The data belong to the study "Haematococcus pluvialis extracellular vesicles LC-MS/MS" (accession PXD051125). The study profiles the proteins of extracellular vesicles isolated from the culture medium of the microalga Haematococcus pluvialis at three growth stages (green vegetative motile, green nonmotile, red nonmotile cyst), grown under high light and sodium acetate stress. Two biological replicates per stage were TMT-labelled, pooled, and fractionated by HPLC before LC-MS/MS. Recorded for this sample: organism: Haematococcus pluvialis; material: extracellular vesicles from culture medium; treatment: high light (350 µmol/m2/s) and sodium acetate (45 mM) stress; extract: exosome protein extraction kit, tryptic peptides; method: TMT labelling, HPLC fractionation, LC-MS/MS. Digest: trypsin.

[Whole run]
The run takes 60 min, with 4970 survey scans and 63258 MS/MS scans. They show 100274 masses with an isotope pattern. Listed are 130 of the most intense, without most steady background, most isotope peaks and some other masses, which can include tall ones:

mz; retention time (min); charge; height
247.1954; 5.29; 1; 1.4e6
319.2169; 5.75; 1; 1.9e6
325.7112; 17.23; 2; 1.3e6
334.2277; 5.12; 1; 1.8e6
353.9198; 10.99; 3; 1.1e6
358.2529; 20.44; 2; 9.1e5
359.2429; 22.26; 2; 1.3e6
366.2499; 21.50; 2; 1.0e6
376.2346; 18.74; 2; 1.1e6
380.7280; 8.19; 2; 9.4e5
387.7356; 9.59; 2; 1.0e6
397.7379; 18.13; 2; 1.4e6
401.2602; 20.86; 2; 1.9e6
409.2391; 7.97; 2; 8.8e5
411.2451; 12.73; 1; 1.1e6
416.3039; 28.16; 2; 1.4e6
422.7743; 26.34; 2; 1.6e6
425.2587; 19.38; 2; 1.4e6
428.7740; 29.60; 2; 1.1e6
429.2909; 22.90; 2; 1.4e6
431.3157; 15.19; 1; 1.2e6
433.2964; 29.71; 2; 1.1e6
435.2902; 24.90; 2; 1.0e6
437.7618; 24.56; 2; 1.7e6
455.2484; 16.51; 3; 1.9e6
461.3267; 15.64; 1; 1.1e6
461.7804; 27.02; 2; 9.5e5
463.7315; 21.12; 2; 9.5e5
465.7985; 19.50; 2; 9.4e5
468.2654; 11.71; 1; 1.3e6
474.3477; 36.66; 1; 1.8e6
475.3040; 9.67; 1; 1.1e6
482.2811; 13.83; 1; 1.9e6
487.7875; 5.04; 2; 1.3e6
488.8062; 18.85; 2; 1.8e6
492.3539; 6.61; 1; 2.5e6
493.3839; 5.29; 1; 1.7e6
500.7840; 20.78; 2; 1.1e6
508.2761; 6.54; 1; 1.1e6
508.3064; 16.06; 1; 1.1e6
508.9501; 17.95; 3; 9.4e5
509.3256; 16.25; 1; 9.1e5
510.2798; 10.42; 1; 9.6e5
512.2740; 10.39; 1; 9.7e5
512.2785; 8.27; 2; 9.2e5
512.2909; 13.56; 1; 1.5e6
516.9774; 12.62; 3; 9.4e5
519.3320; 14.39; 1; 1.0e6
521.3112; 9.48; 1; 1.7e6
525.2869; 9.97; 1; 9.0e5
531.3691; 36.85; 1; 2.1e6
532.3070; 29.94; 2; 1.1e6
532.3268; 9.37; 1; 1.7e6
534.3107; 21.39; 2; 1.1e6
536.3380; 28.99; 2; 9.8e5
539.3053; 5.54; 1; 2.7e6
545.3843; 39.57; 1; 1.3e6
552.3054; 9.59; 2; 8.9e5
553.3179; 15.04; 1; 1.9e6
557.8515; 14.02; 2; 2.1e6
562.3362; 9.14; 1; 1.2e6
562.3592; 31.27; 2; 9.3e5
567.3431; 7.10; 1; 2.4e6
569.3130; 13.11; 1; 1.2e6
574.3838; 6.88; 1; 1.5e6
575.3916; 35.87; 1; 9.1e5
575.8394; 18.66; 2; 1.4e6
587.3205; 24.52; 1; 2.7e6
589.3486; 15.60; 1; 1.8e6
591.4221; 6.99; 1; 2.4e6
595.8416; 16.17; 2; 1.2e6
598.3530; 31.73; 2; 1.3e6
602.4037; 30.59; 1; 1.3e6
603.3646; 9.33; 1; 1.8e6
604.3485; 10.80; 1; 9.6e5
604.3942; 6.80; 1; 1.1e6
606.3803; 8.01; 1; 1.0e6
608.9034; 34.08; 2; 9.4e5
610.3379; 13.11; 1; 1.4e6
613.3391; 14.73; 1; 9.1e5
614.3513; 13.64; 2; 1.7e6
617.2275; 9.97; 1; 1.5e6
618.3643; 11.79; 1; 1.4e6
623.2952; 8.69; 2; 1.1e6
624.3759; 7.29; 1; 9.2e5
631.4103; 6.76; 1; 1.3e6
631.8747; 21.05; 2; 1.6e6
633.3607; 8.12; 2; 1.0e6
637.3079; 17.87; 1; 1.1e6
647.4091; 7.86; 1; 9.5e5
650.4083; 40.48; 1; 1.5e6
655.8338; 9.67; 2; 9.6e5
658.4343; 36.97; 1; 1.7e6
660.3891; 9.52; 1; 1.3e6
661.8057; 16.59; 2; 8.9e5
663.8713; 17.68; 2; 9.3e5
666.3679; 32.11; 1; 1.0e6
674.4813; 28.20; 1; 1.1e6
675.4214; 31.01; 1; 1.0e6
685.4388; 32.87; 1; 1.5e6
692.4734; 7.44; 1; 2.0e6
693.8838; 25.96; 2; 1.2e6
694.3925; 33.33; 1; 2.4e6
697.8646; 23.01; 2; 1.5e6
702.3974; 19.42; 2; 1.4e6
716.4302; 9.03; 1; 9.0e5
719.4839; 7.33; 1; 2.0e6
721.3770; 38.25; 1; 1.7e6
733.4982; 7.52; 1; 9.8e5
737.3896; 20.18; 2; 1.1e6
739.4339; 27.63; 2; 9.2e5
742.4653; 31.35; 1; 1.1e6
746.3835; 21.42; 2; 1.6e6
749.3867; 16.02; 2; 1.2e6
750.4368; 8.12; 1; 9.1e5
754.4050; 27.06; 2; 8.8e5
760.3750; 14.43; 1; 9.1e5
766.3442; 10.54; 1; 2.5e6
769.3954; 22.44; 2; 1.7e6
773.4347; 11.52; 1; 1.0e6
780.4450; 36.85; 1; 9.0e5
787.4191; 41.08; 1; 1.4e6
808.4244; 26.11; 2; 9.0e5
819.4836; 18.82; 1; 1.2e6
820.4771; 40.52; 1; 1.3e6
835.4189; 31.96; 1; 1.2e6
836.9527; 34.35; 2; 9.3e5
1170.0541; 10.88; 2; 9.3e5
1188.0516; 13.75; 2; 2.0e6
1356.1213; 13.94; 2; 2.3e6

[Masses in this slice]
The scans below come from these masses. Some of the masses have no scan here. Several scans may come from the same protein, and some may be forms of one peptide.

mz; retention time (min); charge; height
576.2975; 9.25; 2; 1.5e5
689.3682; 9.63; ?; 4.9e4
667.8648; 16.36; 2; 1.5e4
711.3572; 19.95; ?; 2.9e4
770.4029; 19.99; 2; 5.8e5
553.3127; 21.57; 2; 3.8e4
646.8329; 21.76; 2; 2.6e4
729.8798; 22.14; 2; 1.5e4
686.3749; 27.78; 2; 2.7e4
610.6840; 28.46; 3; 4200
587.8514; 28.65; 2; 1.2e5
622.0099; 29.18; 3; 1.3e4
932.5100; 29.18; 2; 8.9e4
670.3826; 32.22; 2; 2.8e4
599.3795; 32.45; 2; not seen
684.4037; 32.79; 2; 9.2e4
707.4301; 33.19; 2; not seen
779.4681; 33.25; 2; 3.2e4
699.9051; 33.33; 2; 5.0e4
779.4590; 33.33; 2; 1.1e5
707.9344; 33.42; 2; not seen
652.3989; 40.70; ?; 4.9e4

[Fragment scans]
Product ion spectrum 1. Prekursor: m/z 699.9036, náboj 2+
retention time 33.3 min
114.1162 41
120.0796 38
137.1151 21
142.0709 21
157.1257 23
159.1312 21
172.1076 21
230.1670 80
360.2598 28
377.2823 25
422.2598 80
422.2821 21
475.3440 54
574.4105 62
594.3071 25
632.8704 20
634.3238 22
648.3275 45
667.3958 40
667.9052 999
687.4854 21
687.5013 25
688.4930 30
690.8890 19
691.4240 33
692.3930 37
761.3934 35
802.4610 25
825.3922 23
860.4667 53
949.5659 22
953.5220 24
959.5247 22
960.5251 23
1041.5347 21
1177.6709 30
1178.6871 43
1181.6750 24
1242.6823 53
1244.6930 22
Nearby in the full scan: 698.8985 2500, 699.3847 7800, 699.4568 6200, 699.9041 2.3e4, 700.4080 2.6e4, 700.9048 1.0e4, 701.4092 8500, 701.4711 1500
Candidate: [TMT6plex]-GYM[Oxidation]DLVVK[TMT6plex]
Match confidence: good
Protein: cytochrome-b5 reductase (HaLaN_05412, A0A699YIV5, Haematococcus lacustris)
Annotated peaks: y2 +VK[TMT6plex] 475.3440, y3 +V 574.4105, y4 +L 687.5013, y6 +M[Oxidation]D 949.5659, b5 825.3922, b6-CH4SO 860.4667, a2 422.2598, precursor-CH4SO^2 667.9052, precursor-H2O^2 690.8890

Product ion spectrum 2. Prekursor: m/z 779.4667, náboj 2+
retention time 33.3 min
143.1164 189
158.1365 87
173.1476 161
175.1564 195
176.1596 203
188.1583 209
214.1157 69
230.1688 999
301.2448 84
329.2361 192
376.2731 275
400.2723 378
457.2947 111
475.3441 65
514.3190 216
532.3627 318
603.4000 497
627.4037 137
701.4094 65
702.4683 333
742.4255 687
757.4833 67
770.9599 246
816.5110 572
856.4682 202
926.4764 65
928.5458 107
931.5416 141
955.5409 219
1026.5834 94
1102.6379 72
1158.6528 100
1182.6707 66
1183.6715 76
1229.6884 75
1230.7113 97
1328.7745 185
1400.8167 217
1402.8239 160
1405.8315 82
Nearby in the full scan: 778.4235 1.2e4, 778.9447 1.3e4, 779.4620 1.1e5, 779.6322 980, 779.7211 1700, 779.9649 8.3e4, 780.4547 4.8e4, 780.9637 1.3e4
Candidate: [TMT6plex]-VAGGLDNVAGVK[TMT6plex]
Match confidence: firm
Protein: V-type proton ATPase subunit D (HaLaN_32472, A0A6A0AMZ0, Haematococcus lacustris)
Annotated peaks: y1 +K[TMT6plex] 376.2731, y2 +V 475.3441, y3 +G 532.3627, y4 +A 603.4000, y5 +V 702.4683, y6 +N 816.5110, y7 +D 931.5416, y10 +GGL 1158.6528, y11 +A 1229.6884, b1 +[TMT6plex]-V 329.2361, b2 +A 400.2723, b3 +G 457.2947, b4 +G 514.3190, b5 +L 627.4037, b6 +D 742.4255, b7 +N 856.4682, b8 +V 955.5409, b9 +A 1026.5834, b11 +GV 1182.6707, a1 301.2448, precursor-NH3^2 770.9599, NV internal 214.1157, cleaved tag 230.1688, b11 isotope 1183.6715

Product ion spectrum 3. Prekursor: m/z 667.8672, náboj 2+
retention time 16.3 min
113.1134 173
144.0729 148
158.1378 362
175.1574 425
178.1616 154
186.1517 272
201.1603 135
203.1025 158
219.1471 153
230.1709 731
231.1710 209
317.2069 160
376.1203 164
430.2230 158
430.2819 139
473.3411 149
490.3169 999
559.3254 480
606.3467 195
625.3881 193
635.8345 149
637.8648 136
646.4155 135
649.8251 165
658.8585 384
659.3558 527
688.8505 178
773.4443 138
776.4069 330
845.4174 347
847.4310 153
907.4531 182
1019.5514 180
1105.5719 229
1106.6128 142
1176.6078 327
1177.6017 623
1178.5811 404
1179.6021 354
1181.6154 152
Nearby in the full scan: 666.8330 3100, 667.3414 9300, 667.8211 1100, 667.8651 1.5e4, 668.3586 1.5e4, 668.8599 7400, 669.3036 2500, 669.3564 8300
Candidate: [TMT6plex]-SLEGNDGGK[TMT6plex]
Match confidence: good
Protein: proteasome endopeptidase complex (HaLaN_05076, A0A699YSS4, Haematococcus lacustris)
Annotated peaks: y3 +GGK[TMT6plex] 490.3169, y6 +GND 776.4069, b2 +[TMT6plex]-SL 430.2819, b3 +E 559.3254, b6 +GND 845.4174, precursor-H2O^2 658.8585, precursor-NH3^2 659.3558, cleaved tag 230.1709

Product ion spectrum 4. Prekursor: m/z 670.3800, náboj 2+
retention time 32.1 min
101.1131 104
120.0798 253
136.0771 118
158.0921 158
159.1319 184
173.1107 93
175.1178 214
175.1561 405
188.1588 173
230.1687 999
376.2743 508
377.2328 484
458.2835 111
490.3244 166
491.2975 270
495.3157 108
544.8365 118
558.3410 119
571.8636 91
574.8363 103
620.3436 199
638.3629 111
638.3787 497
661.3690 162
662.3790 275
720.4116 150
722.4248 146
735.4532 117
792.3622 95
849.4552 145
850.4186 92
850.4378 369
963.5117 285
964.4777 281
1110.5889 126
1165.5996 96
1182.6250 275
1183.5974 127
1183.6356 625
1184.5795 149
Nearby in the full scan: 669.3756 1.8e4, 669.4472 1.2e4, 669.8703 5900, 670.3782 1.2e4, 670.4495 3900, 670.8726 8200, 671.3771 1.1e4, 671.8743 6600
Candidate: [TMT6plex]-FLTEEDK[TMT6plex]
Match confidence: firm
Protein: Aldehyde-alcohol dehydrogenase (HaLaN_12952, A0A699ZL60, Haematococcus lacustris)
Annotated peaks: y1 +K[TMT6plex] 376.2743, y2 +D 491.2975, y3 +E 620.3436, y5 +TE 850.4378, y6 +L 963.5117, b1 +[TMT6plex]-F 377.2328, b2 +L 490.3244, b4 +TE 720.4116, b5 +E 849.4552, b6 +D 964.4777, precursor-H2O^2 661.3690, F immonium 120.0798, cleaved tag 230.1687

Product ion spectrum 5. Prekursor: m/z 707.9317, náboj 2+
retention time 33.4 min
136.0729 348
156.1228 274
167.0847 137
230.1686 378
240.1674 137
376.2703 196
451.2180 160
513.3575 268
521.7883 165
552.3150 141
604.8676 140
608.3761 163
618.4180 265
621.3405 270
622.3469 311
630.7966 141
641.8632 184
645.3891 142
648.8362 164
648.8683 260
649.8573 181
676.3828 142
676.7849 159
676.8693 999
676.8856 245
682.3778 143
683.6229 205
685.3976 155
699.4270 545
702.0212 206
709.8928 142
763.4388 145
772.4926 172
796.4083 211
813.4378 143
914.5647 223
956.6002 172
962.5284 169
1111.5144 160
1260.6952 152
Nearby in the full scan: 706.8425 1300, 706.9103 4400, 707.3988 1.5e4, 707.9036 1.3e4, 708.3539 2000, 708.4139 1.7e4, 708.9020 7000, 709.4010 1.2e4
Candidate: none found

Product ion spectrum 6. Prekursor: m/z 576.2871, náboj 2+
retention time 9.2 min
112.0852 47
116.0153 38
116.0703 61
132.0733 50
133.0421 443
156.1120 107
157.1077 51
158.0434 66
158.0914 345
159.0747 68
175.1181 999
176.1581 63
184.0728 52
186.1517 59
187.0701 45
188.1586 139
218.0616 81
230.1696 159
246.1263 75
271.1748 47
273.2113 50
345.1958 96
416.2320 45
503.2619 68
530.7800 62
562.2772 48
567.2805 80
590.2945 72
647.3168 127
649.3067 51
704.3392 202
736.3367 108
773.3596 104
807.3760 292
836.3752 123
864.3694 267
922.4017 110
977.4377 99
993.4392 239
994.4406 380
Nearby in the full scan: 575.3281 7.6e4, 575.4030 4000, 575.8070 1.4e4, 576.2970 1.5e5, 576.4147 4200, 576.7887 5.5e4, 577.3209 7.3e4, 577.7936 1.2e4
Candidate: [TMT6plex]-DASSGGC[Carbamidomethyl]IR
Match confidence: firm
Protein: proteasome endopeptidase complex (HaLaN_05076, A0A699YSS4, Haematococcus lacustris)
Annotated peaks: y1 +R 175.1181, y5 562.2772, y6 +S 649.3067, y7 +S 736.3367, y8 +A 807.3760, b1 +[TMT6plex]-D 345.1958, b2 +A 416.2320, b3 +S 503.2619, b4 +S 590.2945, b5 +G 647.3168, b6 +G 704.3392, b7 +C[Carbamidomethyl] 864.3694, y1-H2O 157.1077, y1-NH3 158.0914, y2-NH3 271.1748, a7 836.3752, precursor-H2O^2 567.2805, AS internal 159.0747, R-NH3 immonium 112.0852, C(cam) immonium 133.0421, cleaved tag 230.1696

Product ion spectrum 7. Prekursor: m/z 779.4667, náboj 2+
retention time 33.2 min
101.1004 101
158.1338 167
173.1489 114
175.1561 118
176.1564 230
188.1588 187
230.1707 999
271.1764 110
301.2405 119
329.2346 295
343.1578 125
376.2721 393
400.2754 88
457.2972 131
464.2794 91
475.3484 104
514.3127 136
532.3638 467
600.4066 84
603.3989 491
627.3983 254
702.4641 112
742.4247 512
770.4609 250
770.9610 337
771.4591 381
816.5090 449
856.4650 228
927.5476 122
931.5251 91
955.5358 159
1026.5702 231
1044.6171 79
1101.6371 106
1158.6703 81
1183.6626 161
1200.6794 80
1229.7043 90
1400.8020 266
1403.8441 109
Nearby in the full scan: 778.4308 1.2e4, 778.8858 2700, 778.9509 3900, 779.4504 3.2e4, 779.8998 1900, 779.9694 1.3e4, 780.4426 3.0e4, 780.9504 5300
Same precursor as scan 2 and at about the same time. Recurring here: scan 2's y2, y3, y4, y5, y6, y7, y10 and y11.
Candidate: [TMT6plex]-VAGGLDNVAGVK[TMT6plex]
Match confidence: firm
Protein: V-type proton ATPase subunit D (HaLaN_32472, A0A6A0AMZ0, Haematococcus lacustris)
Annotated peaks: y1 +K[TMT6plex] 376.2721, y2 +V 475.3484, y3 +G 532.3638, y4 +A 603.3989, y5 +V 702.4641, y6 +N 816.5090, y7 +D 931.5251, y8 +L 1044.6171, y9 +G 1101.6371, y10 +G 1158.6703, y11 +A 1229.7043, b1 +[TMT6plex]-V 329.2346, b2 +A 400.2754, b3 +G 457.2972, b4 +G 514.3127, b5 +L 627.3983, b6 +D 742.4247, b7 +N 856.4650, b8 +V 955.5358, b9 +A 1026.5702, a1 301.2405, precursor-H2O^2 770.4609, precursor-NH3^2 770.9610, LDN internal 343.1578, cleaved tag 230.1707, precursor-NH3^2 isotope 771.4591

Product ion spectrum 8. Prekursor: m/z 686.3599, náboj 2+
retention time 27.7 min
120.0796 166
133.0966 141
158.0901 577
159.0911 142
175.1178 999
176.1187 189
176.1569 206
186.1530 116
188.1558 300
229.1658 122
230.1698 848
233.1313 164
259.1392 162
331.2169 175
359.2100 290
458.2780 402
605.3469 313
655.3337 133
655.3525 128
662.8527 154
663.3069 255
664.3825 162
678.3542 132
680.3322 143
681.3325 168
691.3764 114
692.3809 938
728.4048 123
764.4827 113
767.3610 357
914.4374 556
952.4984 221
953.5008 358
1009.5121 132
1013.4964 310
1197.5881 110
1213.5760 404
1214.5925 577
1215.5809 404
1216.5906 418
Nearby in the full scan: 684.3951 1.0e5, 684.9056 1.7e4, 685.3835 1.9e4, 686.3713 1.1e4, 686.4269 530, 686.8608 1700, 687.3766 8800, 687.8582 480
Candidate: [TMT6plex]-EVFSPYGSTR
Match confidence: firm
Protein: DNA-directed RNA polymerase subunit beta'' (rpoC2, A0A0S2IDB4, Haematococcus lacustris)
Annotated peaks: y1 +R 175.1178, y6 680.3322, y7 +S 767.3610, y8 +F 914.4374, y9 +V 1013.4964, b1 +[TMT6plex]-E 359.2100, b2 +V 458.2780, b3 +F 605.3469, b4 +S 692.3809, b6 +PY 952.4984, b7 +G 1009.5121, b9 +ST 1197.5881, y1-NH3 158.0901, y2-NH3 259.1392, y6-NH3 663.3069, a1 331.2169, a4 664.3825, F immonium 120.0796, cleaved tag 230.1698

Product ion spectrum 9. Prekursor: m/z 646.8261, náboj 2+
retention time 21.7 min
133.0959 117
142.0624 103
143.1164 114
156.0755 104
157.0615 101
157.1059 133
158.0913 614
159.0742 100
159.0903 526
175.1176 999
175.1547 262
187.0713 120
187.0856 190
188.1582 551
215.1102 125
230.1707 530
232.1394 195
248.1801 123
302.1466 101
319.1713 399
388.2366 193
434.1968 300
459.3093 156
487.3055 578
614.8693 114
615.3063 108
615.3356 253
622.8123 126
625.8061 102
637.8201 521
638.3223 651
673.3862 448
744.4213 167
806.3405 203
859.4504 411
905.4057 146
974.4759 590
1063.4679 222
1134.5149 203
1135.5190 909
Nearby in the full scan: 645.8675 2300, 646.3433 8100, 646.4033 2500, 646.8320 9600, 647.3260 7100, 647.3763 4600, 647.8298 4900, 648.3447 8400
Candidate: [TMT6plex]-SAVWADDSGR
Match confidence: firm
Protein: Uncharacterized protein (HaLaN_12998, A0A699ZBD5, Haematococcus lacustris)
Annotated peaks: y1 +R 175.1176, y2 +G 232.1394, y3 +S 319.1713, y4 +D 434.1968, y7 +WAD 806.3405, y8 +V 905.4057, b2 +[TMT6plex]-SA 388.2366, b3 +V 487.3055, b4 +W 673.3862, b5 +A 744.4213, b6 +D 859.4504, b7 +D 974.4759, y1-H2O 157.1059, y1-NH3 158.0913, y2-NH3 215.1102, y3-NH3 302.1466, a3 459.3093, precursor-H2O^2 637.8201, AD-CO internal 159.0742, AD internal 187.0713, W immonium 159.0903, cleaved tag 230.1707, precursor-H2O^2 isotope 638.3223

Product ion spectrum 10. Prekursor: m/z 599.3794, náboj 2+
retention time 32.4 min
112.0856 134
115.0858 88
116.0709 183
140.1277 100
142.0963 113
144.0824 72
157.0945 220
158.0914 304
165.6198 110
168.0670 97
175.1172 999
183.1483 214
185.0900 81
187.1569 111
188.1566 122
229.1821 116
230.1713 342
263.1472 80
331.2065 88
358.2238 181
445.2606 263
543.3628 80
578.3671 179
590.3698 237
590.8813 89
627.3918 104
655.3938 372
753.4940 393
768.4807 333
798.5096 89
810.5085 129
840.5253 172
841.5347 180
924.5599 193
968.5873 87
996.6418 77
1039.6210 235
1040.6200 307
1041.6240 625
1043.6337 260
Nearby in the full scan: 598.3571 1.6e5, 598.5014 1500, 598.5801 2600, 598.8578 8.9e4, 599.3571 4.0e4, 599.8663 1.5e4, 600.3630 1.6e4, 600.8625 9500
Candidate: [TMT6plex]-QSPLLVGVR
Match confidence: firm
Protein: Thylakoid membrane protein (HaLaN_28079, A0A6A0A9L5, Haematococcus lacustris)
Annotated peaks: y1 +R 175.1172, y3 +GV 331.2065, y5 +LV 543.3628, y7 +PL 753.4940, y8 +S 840.5253, b1 +[TMT6plex]-Q 358.2238, b2 +S 445.2606, b4 +PL 655.3938, b5 +L 768.4807, b7 +VG 924.5599, y1-NH3 158.0914, precursor-H2O^2 590.3698, VG internal 157.0945, SP internal 185.0900, R-NH3 immonium 112.0856, y8 isotope 841.5347

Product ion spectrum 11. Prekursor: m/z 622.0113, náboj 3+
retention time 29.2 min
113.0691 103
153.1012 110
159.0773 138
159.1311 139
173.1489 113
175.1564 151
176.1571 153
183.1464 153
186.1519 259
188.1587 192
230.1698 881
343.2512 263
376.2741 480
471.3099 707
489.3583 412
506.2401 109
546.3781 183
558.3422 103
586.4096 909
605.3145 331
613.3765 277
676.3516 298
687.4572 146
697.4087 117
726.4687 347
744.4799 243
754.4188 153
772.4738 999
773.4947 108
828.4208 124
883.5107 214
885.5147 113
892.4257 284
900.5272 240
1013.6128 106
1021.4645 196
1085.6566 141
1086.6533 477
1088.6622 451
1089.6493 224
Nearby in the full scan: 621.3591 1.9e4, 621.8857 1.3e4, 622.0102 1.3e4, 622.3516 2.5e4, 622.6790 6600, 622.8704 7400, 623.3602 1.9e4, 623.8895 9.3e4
Candidate: [TMT6plex]-M[Oxidation]EVATDEVGTPIK[TMT6plex]
Match confidence: firm
Protein: inorganic diphosphatase (HaLaN_27691, A0A6A0A8P7, Haematococcus lacustris)
Annotated peaks: y1 +K[TMT6plex] 376.2741, y2 +I 489.3583, y3 +P 586.4096, y4 +T 687.4572, y5 +G 744.4799, b3 +[TMT6plex]-M[Oxidation]EV 605.3145, b4 +A 676.3516, b6 +TD 892.4257, b7 +E 1021.4645, y5-H2O 726.4687, cleaved tag 230.1698

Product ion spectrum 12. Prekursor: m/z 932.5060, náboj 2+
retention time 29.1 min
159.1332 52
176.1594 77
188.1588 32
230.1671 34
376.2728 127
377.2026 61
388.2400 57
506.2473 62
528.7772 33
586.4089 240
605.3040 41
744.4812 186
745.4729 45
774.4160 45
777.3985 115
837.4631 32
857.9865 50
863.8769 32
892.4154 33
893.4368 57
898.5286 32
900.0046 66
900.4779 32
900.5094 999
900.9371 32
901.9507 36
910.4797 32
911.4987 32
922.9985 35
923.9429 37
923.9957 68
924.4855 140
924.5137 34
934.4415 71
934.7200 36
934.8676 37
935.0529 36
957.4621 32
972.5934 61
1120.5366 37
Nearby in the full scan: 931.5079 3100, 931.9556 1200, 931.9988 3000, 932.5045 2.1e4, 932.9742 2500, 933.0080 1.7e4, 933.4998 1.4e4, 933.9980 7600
Same neutral mass as scan 11, at another charge and at about the same time. Recurring here: scan 11's b6, y1, y3 and y5.
Candidate: [TMT6plex]-M[Oxidation]EVATDEVGTPIK[TMT6plex]
Match confidence: firm
Protein: inorganic diphosphatase (HaLaN_27691, A0A6A0A8P7, Haematococcus lacustris)
Annotated peaks: y1 +K[TMT6plex] 376.2728, y3 +PI 586.4089, y5 +GT 744.4812, y7 +EV 972.5934, b1 +[TMT6plex]-M[Oxidation] 377.2026, b2 +E 506.2473, b5 +VAT 777.3985, b6 +D 892.4154, b8 +EV 1120.5366, precursor-CH4SO^2 900.5094, precursor-NH3^2 923.9957, cleaved tag 230.1671

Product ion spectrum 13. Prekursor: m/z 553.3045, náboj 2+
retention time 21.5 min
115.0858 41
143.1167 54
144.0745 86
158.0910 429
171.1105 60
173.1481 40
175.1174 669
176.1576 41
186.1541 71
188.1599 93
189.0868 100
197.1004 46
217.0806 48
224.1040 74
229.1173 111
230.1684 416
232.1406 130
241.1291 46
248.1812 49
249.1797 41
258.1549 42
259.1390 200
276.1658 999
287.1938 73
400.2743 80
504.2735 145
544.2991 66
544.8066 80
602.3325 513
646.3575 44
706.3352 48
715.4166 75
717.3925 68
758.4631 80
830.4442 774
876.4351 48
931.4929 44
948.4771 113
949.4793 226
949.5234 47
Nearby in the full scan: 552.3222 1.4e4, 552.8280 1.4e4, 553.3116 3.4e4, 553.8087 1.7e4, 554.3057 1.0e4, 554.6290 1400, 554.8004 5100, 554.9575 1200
Candidate: [TMT6plex]-GISDLDTR
Match confidence: firm
Protein: carbamoyl-phosphate synthase (glutamine-hydrolyzing) (HaLaN_21710, A0A699ZS66, Haematococcus lacustris)
Annotated peaks: y1 +R 175.1174, y2 +T 276.1658, y4 +LD 504.2735, y6 +SD 706.3352, b1 +[TMT6plex]-G 287.1938, b2 +I 400.2743, b4 +SD 602.3325, b5 +L 715.4166, b6 +D 830.4442, b7 +T 931.4929, y1-NH3 158.0910, y2-H2O 258.1549, y2-NH3 259.1390, precursor-H2O^2 544.2991, DT-CO internal 189.0868, DT internal 217.0806, DL internal 229.1173, cleaved tag 230.1684

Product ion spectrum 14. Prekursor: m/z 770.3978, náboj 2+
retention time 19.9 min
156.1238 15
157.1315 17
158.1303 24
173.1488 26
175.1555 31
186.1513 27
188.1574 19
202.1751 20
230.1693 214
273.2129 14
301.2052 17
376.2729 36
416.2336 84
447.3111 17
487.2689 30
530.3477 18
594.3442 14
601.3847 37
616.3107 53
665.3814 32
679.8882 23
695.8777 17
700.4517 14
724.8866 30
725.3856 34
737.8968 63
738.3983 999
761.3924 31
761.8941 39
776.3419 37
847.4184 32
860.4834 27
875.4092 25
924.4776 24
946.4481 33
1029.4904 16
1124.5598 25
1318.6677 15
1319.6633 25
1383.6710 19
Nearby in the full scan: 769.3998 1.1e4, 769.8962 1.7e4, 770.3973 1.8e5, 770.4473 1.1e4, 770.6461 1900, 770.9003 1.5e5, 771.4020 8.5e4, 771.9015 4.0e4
Candidate: [TMT6plex]-ADAEC[Carbamidomethyl]VAM[Oxidation]AK[TMT6plex]
Match confidence: firm
Protein: carbamoyl-phosphate synthase (glutamine-hydrolyzing) (HaLaN_21710, A0A699ZS66, Haematococcus lacustris)
Annotated peaks: y1 +K[TMT6plex] 376.2729, y2 +A 447.3111, y3 +M[Oxidation] 594.3442, y4 +A 665.3814, y6 +C[Carbamidomethyl]V 924.4776, y8 +AE 1124.5598, b1 +[TMT6plex]-A 301.2052, b2 +D 416.2336, b3 +A 487.2689, b4 +E 616.3107, b5 +C[Carbamidomethyl] 776.3419, b6 +V 875.4092, b7 +A 946.4481, y3-CH4SO 530.3477, y4-CH4SO 601.3847, y5-CH4SO 700.4517, y6-CH4SO 860.4834, a1 273.2129, a6 847.4184, precursor-CH4SO^2 738.3983, precursor-H2O^2 761.3924, cleaved tag 230.1693, precursor-H2O^2 isotope 761.8941

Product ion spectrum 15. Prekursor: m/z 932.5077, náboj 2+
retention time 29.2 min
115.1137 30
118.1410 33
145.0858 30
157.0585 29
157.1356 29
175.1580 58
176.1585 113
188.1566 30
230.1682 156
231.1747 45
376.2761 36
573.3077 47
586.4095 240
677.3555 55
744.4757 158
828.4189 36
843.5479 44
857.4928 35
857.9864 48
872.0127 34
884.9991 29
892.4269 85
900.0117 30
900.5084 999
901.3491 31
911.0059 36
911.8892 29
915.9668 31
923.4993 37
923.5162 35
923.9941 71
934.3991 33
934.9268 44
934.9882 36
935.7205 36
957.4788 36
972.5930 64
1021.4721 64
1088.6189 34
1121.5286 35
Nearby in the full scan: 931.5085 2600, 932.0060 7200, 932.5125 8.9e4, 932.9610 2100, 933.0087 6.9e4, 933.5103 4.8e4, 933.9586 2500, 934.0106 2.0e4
Same precursor as scan 12 and at about the same time. Recurring here: scan 12's b6, y1, y3, y5 and y7.
Candidate: [TMT6plex]-M[Oxidation]EVATDEVGTPIK[TMT6plex]
Match confidence: good
Protein: inorganic diphosphatase (HaLaN_27691, A0A6A0A8P7, Haematococcus lacustris)
Annotated peaks: y1 +K[TMT6plex] 376.2761, y3 +PI 586.4095, y5 +GT 744.4757, y6 +V 843.5479, y7 +E 972.5930, b6 892.4269, b7 +E 1021.4721, precursor-CH4SO^2 900.5084, precursor-H2O^2 923.4993, precursor-NH3^2 923.9941, cleaved tag 230.1682

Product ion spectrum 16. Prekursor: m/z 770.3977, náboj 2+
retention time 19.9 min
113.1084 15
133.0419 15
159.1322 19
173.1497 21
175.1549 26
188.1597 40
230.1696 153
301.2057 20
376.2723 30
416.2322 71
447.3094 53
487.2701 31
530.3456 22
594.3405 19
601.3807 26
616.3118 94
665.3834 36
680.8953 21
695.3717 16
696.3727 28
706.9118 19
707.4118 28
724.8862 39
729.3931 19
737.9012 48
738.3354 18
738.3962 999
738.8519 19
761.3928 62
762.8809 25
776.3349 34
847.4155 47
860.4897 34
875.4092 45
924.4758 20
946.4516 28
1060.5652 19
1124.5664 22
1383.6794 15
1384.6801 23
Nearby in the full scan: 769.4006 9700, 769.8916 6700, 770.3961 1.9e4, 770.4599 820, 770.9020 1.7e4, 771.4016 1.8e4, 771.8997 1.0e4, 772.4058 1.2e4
The same precursor as scan 14 and at about the same time. The peaks in common include scan 14's b6, b7, y1, y2, y3, y4, y6 and y8.
Candidate: [TMT6plex]-ADAEC[Carbamidomethyl]VAM[Oxidation]AK[TMT6plex]
Match confidence: firm
Protein: carbamoyl-phosphate synthase (glutamine-hydrolyzing) (HaLaN_21710, A0A699ZS66, Haematococcus lacustris)
Annotated peaks: y1 +K[TMT6plex] 376.2723, y2 +A 447.3094, y3 +M[Oxidation] 594.3405, y4 +A 665.3834, y6 +C[Carbamidomethyl]V 924.4758, y8 +AE 1124.5664, b1 +[TMT6plex]-A 301.2057, b2 +D 416.2322, b3 +A 487.2701, b4 +E 616.3118, b5 +C[Carbamidomethyl] 776.3349, b6 +V 875.4092, b7 +A 946.4516, y3-CH4SO 530.3456, y4-CH4SO 601.3807, y8-CH4SO 1060.5652, a6 847.4155, precursor-CH4SO^2 738.3962, precursor-H2O^2 761.3928, C(cam) immonium 133.0419, cleaved tag 230.1696

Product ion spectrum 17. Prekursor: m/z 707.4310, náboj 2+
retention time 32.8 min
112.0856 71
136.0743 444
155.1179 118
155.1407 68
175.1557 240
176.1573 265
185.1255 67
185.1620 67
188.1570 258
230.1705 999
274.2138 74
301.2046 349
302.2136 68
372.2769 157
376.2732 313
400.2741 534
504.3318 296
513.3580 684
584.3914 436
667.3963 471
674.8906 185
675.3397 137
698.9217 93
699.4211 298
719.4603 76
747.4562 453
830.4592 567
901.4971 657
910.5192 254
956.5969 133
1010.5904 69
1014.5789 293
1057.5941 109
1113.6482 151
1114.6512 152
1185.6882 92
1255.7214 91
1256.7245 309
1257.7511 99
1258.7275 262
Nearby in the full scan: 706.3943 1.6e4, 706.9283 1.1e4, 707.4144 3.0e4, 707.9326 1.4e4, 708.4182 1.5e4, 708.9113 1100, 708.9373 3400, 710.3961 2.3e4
Candidate: [TMT6plex]-AVIAYYQK[TMT6plex]
Match confidence: firm
Protein: Small ribosomal subunit protein uS9c (HaLaN_24137, A0A6A0A244, Haematococcus lacustris)
Annotated peaks: y1 +K[TMT6plex] 376.2732, y2 +Q 504.3318, y3 +Y 667.3963, y4 +Y 830.4592, y5 +A 901.4971, y6 +I 1014.5789, y7 +V 1113.6482, b1 +[TMT6plex]-A 301.2046, b2 +V 400.2741, b3 +I 513.3580, b4 +A 584.3914, b5 +Y 747.4562, b6 +Y 910.5192, a2 372.2769, a5 719.4603, precursor-NH3^2 698.9217, Y immonium 136.0743, cleaved tag 230.1705, y7 isotope 1114.6512

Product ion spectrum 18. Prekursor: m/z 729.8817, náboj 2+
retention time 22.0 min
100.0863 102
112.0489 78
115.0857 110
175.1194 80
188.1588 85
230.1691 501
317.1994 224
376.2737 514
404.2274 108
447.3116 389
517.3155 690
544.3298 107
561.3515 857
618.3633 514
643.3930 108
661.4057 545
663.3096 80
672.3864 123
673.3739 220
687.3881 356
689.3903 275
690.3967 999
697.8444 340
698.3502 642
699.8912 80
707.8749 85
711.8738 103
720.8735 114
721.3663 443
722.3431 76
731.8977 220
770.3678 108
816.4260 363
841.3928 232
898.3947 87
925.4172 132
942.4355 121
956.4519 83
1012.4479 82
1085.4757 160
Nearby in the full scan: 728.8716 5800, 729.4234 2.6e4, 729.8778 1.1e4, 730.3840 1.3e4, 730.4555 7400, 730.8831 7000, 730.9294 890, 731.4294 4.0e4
Candidate: [TMT6plex]-SSLTC[Trioxidation]ENAK[TMT6plex]
Match confidence: good
Protein: DNA-directed RNA polymerase subunit beta'' (rpoC2, A0A0S2IDB4, Haematococcus lacustris)
Annotated peaks: y1 +K[TMT6plex] 376.2737, y2 +A 447.3116, y3 +N 561.3515, y4 +E 690.3967, y5 +C[Trioxidation] 841.3928, y6 +T 942.4355, b1 +[TMT6plex]-S 317.1994, b2 +S 404.2274, b3 +L 517.3155, b4 +T 618.3633, b6 +C[Trioxidation]E 898.3947, b7 +N 1012.4479, y3-NH3 544.3298, y4-H2O 672.3864, y4-NH3 673.3739, y6-NH3 925.4172, precursor-H2O^2 720.8735, precursor-NH3^2 721.3663, cleaved tag 230.1691

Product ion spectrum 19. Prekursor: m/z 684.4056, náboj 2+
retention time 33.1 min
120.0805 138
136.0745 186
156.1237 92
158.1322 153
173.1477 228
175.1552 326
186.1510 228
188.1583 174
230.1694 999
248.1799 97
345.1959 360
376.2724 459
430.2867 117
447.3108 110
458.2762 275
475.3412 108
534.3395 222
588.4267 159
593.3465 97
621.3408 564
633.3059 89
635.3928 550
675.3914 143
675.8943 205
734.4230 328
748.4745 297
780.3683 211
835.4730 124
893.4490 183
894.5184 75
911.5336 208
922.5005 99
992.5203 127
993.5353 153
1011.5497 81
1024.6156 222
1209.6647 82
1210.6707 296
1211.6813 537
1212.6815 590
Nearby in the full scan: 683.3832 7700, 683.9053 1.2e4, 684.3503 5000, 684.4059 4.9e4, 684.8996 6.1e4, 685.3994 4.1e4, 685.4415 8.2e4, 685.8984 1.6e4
Candidate: [TMT6plex]-DSSNFLVK[TMT6plex]
Match confidence: good
Protein: DNA-directed RNA polymerase subunit beta'' (rpoC2, A0A0S2IDB4, Haematococcus lacustris)
Annotated peaks: y1 +K[TMT6plex] 376.2724, y2 +V 475.3412, y3 +L 588.4267, b1 +[TMT6plex]-D 345.1959, b4 +SSN 633.3059, b5 +F 780.3683, b6 +L 893.4490, b7 +V 992.5203, precursor-H2O^2 675.3914, F immonium 120.0805, cleaved tag 230.1694, precursor-H2O^2 isotope 675.8943

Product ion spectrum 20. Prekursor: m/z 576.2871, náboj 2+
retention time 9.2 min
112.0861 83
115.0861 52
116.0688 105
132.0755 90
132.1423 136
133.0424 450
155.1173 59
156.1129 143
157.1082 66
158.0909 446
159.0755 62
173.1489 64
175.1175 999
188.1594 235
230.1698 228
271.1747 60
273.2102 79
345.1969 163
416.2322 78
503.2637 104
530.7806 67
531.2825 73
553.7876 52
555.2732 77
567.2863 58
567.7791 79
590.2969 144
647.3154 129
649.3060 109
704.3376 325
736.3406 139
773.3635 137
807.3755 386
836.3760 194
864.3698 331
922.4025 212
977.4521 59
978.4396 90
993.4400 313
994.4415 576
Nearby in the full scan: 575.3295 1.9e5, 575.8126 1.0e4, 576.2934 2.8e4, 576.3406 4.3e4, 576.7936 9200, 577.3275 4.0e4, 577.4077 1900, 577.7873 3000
Same precursor as scan 6 and at about the same time. The peaks in common include scan 6's b4, b5, b6, b7, y1, y6, y7 and y8.
Candidate: [TMT6plex]-DASSGGC[Carbamidomethyl]IR
Match confidence: firm
Protein: proteasome endopeptidase complex (HaLaN_05076, A0A699YSS4, Haematococcus lacustris)
Annotated peaks: y1 +R 175.1175, y6 649.3060, y7 +S 736.3406, y8 +A 807.3755, b1 +[TMT6plex]-D 345.1969, b2 +A 416.2322, b3 +S 503.2637, b4 +S 590.2969, b5 +G 647.3154, b6 +G 704.3376, b7 +C[Carbamidomethyl] 864.3698, b8 +I 977.4521, y1-H2O 157.1082, y1-NH3 158.0909, y2-NH3 271.1747, a7 836.3760, AS internal 159.0755, R-NH3 immonium 112.0861, C(cam) immonium 133.0424, cleaved tag 230.1698

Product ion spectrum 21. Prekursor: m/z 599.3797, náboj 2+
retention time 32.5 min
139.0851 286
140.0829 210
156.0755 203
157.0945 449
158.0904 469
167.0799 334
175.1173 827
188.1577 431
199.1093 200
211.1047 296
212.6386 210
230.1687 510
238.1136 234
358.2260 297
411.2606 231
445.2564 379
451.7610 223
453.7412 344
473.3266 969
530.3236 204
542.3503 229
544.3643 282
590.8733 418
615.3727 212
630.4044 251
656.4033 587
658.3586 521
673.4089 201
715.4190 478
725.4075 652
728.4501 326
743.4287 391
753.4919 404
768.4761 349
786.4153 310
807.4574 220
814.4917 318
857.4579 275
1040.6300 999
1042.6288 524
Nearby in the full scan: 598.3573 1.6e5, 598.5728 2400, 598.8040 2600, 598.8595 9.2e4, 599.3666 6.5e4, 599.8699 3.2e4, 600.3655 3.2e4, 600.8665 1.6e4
The same precursor as scan 10 and at about the same time. Shared peaks include scan 10's b1, b2, b5, y1 and y7.
Candidate: [TMT6plex]-QSPLLVGVR
Match confidence: firm
Protein: Thylakoid membrane protein (HaLaN_28079, A0A6A0A9L5, Haematococcus lacustris)
Annotated peaks: y1 +R 175.1173, y7 753.4919, b1 +[TMT6plex]-Q 358.2260, b2 +S 445.2564, b5 +PLL 768.4761, y1-NH3 158.0904, cleaved tag 230.1687

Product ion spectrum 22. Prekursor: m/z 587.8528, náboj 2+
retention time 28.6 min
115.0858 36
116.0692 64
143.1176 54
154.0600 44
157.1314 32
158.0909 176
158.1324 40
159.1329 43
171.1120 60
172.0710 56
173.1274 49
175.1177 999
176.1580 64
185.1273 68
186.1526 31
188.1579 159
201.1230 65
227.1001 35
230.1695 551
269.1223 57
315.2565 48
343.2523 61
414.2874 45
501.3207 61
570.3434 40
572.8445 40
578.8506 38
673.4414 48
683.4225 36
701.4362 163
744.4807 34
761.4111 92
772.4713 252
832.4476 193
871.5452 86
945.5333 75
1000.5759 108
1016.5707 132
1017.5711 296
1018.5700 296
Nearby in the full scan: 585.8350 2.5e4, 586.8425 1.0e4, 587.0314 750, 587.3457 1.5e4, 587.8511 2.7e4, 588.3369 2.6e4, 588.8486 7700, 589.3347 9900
Candidate: [TMT6plex]-LASSLAVER
Match confidence: firm
Protein: T-complex protein 1 subunit eta (HaLaN_25134, A0A699ZW49, Haematococcus lacustris)
Annotated peaks: y1 +R 175.1177, y7 761.4111, y8 +A 832.4476, b1 +[TMT6plex]-L 343.2523, b2 +A 414.2874, b3 +S 501.3207, b5 +SL 701.4362, b6 +A 772.4713, b7 +V 871.5452, b8 +E 1000.5759, y1-NH3 158.0909, b4-H2O 570.3434, b5-H2O 683.4225, a1 315.2565, a5 673.4414, a6 744.4807, precursor-H2O^2 578.8506, AV-CO internal 143.1176, LA-CO internal 157.1314, AV internal 171.1120, SL-CO internal 173.1274, LA internal 185.1273, SL internal 201.1230, cleaved tag 230.1695

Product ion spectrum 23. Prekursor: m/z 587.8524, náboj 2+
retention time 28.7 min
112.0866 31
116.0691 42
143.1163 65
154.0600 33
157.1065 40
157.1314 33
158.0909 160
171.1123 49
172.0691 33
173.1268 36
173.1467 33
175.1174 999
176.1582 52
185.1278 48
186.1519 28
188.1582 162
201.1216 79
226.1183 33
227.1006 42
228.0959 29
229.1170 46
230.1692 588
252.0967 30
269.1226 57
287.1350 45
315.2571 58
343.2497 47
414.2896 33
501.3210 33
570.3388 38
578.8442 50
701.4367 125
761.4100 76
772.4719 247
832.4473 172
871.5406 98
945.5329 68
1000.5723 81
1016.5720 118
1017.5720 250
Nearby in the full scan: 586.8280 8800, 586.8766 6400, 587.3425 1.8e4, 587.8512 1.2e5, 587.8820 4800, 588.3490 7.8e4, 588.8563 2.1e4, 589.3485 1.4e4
Same precursor as scan 22 and at about the same time. Shared peaks include scan 22's b3, b5, b6, b7, b8, y1, y7 and y8.
Candidate: [TMT6plex]-LASSLAVER
Match confidence: firm
Protein: T-complex protein 1 subunit eta (HaLaN_25134, A0A699ZW49, Haematococcus lacustris)
Annotated peaks: y1 +R 175.1174, y7 761.4100, y8 +A 832.4473, b1 +[TMT6plex]-L 343.2497, b2 +A 414.2896, b3 +S 501.3210, b5 +SL 701.4367, b6 +A 772.4719, b7 +V 871.5406, b8 +E 1000.5723, y1-H2O 157.1065, y1-NH3 158.0909, y2-NH3 287.1350, b4-H2O 570.3388, a1 315.2571, precursor-H2O^2 578.8442, AV-CO internal 143.1163, LA-CO internal 157.1314, AV internal 171.1123, SL-CO internal 173.1268, LA internal 185.1278, SL internal 201.1216, VE internal 229.1170, R-NH3 immonium 112.0866, cleaved tag 230.1692

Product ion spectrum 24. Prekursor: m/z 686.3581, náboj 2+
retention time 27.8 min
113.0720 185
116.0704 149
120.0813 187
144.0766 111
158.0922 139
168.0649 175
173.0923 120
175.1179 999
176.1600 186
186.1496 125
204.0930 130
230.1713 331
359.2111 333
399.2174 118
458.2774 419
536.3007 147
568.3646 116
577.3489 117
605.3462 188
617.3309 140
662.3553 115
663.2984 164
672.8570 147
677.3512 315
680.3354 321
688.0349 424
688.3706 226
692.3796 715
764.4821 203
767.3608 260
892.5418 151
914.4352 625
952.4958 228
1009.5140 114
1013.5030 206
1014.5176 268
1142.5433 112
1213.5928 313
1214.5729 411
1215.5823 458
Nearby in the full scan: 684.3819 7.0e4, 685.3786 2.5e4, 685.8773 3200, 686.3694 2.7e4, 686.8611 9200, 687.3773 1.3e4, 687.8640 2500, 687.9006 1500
The same precursor as scan 8 and at about the same time. The peaks in common include scan 8's b4, b6, b7, y1, y6, y7, y8 and y9.
Candidate: [TMT6plex]-EVFSPYGSTR
Match confidence: firm
Protein: DNA-directed RNA polymerase subunit beta'' (rpoC2, A0A0S2IDB4, Haematococcus lacustris)
Annotated peaks: y1 +R 175.1179, y6 680.3354, y7 +S 767.3608, y8 +F 914.4352, y9 +V 1013.5030, b1 +[TMT6plex]-E 359.2111, b2 +V 458.2774, b3 +F 605.3462, b4 +S 692.3796, b6 +PY 952.4958, b7 +G 1009.5140, y1-NH3 158.0922, y6-NH3 663.2984, a3 577.3489, precursor-H2O^2 677.3512, F immonium 120.0813, cleaved tag 230.1713

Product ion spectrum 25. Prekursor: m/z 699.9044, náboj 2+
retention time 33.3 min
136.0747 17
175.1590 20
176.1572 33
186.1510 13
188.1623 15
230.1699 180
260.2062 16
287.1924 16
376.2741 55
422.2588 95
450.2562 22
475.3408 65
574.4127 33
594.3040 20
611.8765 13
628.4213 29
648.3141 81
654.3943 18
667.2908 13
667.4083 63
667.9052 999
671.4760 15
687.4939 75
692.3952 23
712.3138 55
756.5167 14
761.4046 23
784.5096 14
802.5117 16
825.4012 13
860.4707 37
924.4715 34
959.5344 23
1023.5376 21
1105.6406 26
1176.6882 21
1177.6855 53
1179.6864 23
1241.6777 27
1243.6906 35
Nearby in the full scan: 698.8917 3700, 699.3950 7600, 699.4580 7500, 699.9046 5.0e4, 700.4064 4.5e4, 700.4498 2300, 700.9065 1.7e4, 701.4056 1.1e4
Same precursor as scan 1 and at about the same time. Shared peaks include scan 1's b5, y2, y3 and y4.
Candidate: [TMT6plex]-GYM[Oxidation]DLVVK[TMT6plex]
Match confidence: firm
Protein: cytochrome-b5 reductase (HaLaN_05412, A0A699YIV5, Haematococcus lacustris)
Annotated peaks: y1 +K[TMT6plex] 376.2741, y2 +V 475.3408, y3 +V 574.4127, y4 +L 687.4939, y5 +D 802.5117, b1 +[TMT6plex]-G 287.1924, b2 +Y 450.2562, b4 +M[Oxidation]D 712.3138, b5 +L 825.4012, b6 +V 924.4715, b7 +V 1023.5376, y5-H2O 784.5096, b4-CH4SO 648.3141, b5-CH4SO 761.4046, b6-CH4SO 860.4707, b7-CH4SO 959.5344, a2 422.2588, precursor-CH4SO^2 667.9052, Y immonium 136.0747, cleaved tag 230.1699

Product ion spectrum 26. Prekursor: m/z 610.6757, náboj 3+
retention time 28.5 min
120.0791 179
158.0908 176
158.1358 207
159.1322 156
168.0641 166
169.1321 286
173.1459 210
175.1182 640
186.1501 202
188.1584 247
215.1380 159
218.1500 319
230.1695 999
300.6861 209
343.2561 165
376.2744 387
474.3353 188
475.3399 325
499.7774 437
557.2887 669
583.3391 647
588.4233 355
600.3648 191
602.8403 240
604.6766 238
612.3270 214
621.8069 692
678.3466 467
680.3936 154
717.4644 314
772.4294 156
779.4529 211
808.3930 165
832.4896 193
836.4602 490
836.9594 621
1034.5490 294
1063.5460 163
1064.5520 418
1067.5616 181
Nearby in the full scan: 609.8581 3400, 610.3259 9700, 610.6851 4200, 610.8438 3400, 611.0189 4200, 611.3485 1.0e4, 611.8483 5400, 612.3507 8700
Candidate: [TMT6plex]-VRDPVSDDELVK[TMT6plex]
Match confidence: good
Protein: Aldehyde-alcohol dehydrogenase (HaLaN_12952, A0A699ZL60, Haematococcus lacustris)
Annotated peaks: y1 +K[TMT6plex] 376.2744, y2 +V 475.3399, y3 +L 588.4233, y4 +E 717.4644, y5 +D 832.4896, y7 +SD 1034.5490, b3 +[TMT6plex]-VRD 600.3648, b3^2 300.6861, b7^2 499.7774, b8^2 +D 557.2887, b9^2 +E 621.8069, b10^2 +L 678.3466, b3-NH3 583.3391, b4-NH3 680.3936, b5-NH3 779.4529, precursor-H2O^3 604.6766, cleaved tag 230.1695

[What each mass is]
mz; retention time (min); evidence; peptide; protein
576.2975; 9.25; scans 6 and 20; [TMT6plex]-DASSGGC[Carbamidomethyl]IR; proteasome endopeptidase complex (A0A699YSS4)
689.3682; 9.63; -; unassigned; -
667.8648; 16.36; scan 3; [TMT6plex]-SLEGNDGGK[TMT6plex]; proteasome endopeptidase complex (A0A699YSS4)
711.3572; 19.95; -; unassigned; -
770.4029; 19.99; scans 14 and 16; [TMT6plex]-ADAEC[Carbamidomethyl]VAM[Oxidation]AK[TMT6plex]; carbamoyl-phosphate synthase (glutamine-hydrolyzing) (A0A699ZS66)
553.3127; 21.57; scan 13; [TMT6plex]-GISDLDTR; carbamoyl-phosphate synthase (glutamine-hydrolyzing) (A0A699ZS66)
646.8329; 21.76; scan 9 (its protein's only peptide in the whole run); [TMT6plex]-SAVWADDSGR; Uncharacterized protein (A0A699ZBD5) (rests on one peptide)
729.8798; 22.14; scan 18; [TMT6plex]-SSLTC[Trioxidation]ENAK[TMT6plex]; rpoC2
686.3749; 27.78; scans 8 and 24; [TMT6plex]-EVFSPYGSTR; rpoC2
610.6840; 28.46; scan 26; [TMT6plex]-VRDPVSDDELVK[TMT6plex]; Aldehyde-alcohol dehydrogenase (A0A699ZL60)
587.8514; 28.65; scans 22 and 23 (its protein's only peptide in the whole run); [TMT6plex]-LASSLAVER; T-complex protein 1 subunit eta (A0A699ZW49) (rests on one peptide)
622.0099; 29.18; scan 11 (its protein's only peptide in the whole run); [TMT6plex]-M[Oxidation]EVATDEVGTPIK[TMT6plex]; inorganic diphosphatase (A0A6A0A8P7) (rests on one peptide)
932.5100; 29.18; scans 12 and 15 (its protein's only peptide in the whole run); [TMT6plex]-M[Oxidation]EVATDEVGTPIK[TMT6plex]; inorganic diphosphatase (A0A6A0A8P7) (rests on one peptide)
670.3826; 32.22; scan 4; [TMT6plex]-FLTEEDK[TMT6plex]; Aldehyde-alcohol dehydrogenase (A0A699ZL60)
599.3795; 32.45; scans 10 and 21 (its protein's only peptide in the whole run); [TMT6plex]-QSPLLVGVR; Thylakoid membrane protein (A0A6A0A9L5) (rests on one peptide)
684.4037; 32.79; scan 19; [TMT6plex]-DSSNFLVK[TMT6plex]; rpoC2
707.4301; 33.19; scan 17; [TMT6plex]-AVIAYYQK[TMT6plex]; Small ribosomal subunit protein uS9c (A0A6A0A244)
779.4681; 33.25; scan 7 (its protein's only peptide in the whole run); [TMT6plex]-VAGGLDNVAGVK[TMT6plex]; V-type proton ATPase subunit D (A0A6A0AMZ0) (rests on one peptide)
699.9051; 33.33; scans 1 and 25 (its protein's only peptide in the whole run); [TMT6plex]-GYM[Oxidation]DLVVK[TMT6plex]; cytochrome-b5 reductase (A0A699YIV5) (rests on one peptide)
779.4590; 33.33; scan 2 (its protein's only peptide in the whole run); [TMT6plex]-VAGGLDNVAGVK[TMT6plex]; V-type proton ATPase subunit D (A0A6A0AMZ0) (rests on one peptide)
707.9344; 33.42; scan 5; unassigned; -
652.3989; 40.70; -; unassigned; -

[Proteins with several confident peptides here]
- Scans 3, 6 and 20: 2 peptides of proteasome endopeptidase complex (HaLaN_05076, A0A699YSS4, Haematococcus lacustris). These scans cover residues 195-203 and 424-432 of its 499 residues.
- Scans 4 and 26: 2 peptides of Aldehyde-alcohol dehydrogenase (HaLaN_12952, A0A699ZL60, Haematococcus lacustris). These scans cover residues 274-285 and 550-556 of its 1144 residues.
- Scans 8, 18, 19 and 24: 3 peptides of DNA-directed RNA polymerase subunit beta'' (rpoC2, A0A0S2IDB4, Haematococcus lacustris). These scans cover residues 409-417, 1711-1718 and 3139-3148 of its 4014 residues.
- Scans 13, 14 and 16: 2 peptides of carbamoyl-phosphate synthase (glutamine-hydrolyzing) (HaLaN_21710, A0A699ZS66, Haematococcus lacustris). These scans cover residues 73-80 and 103-112 of its 331 residues.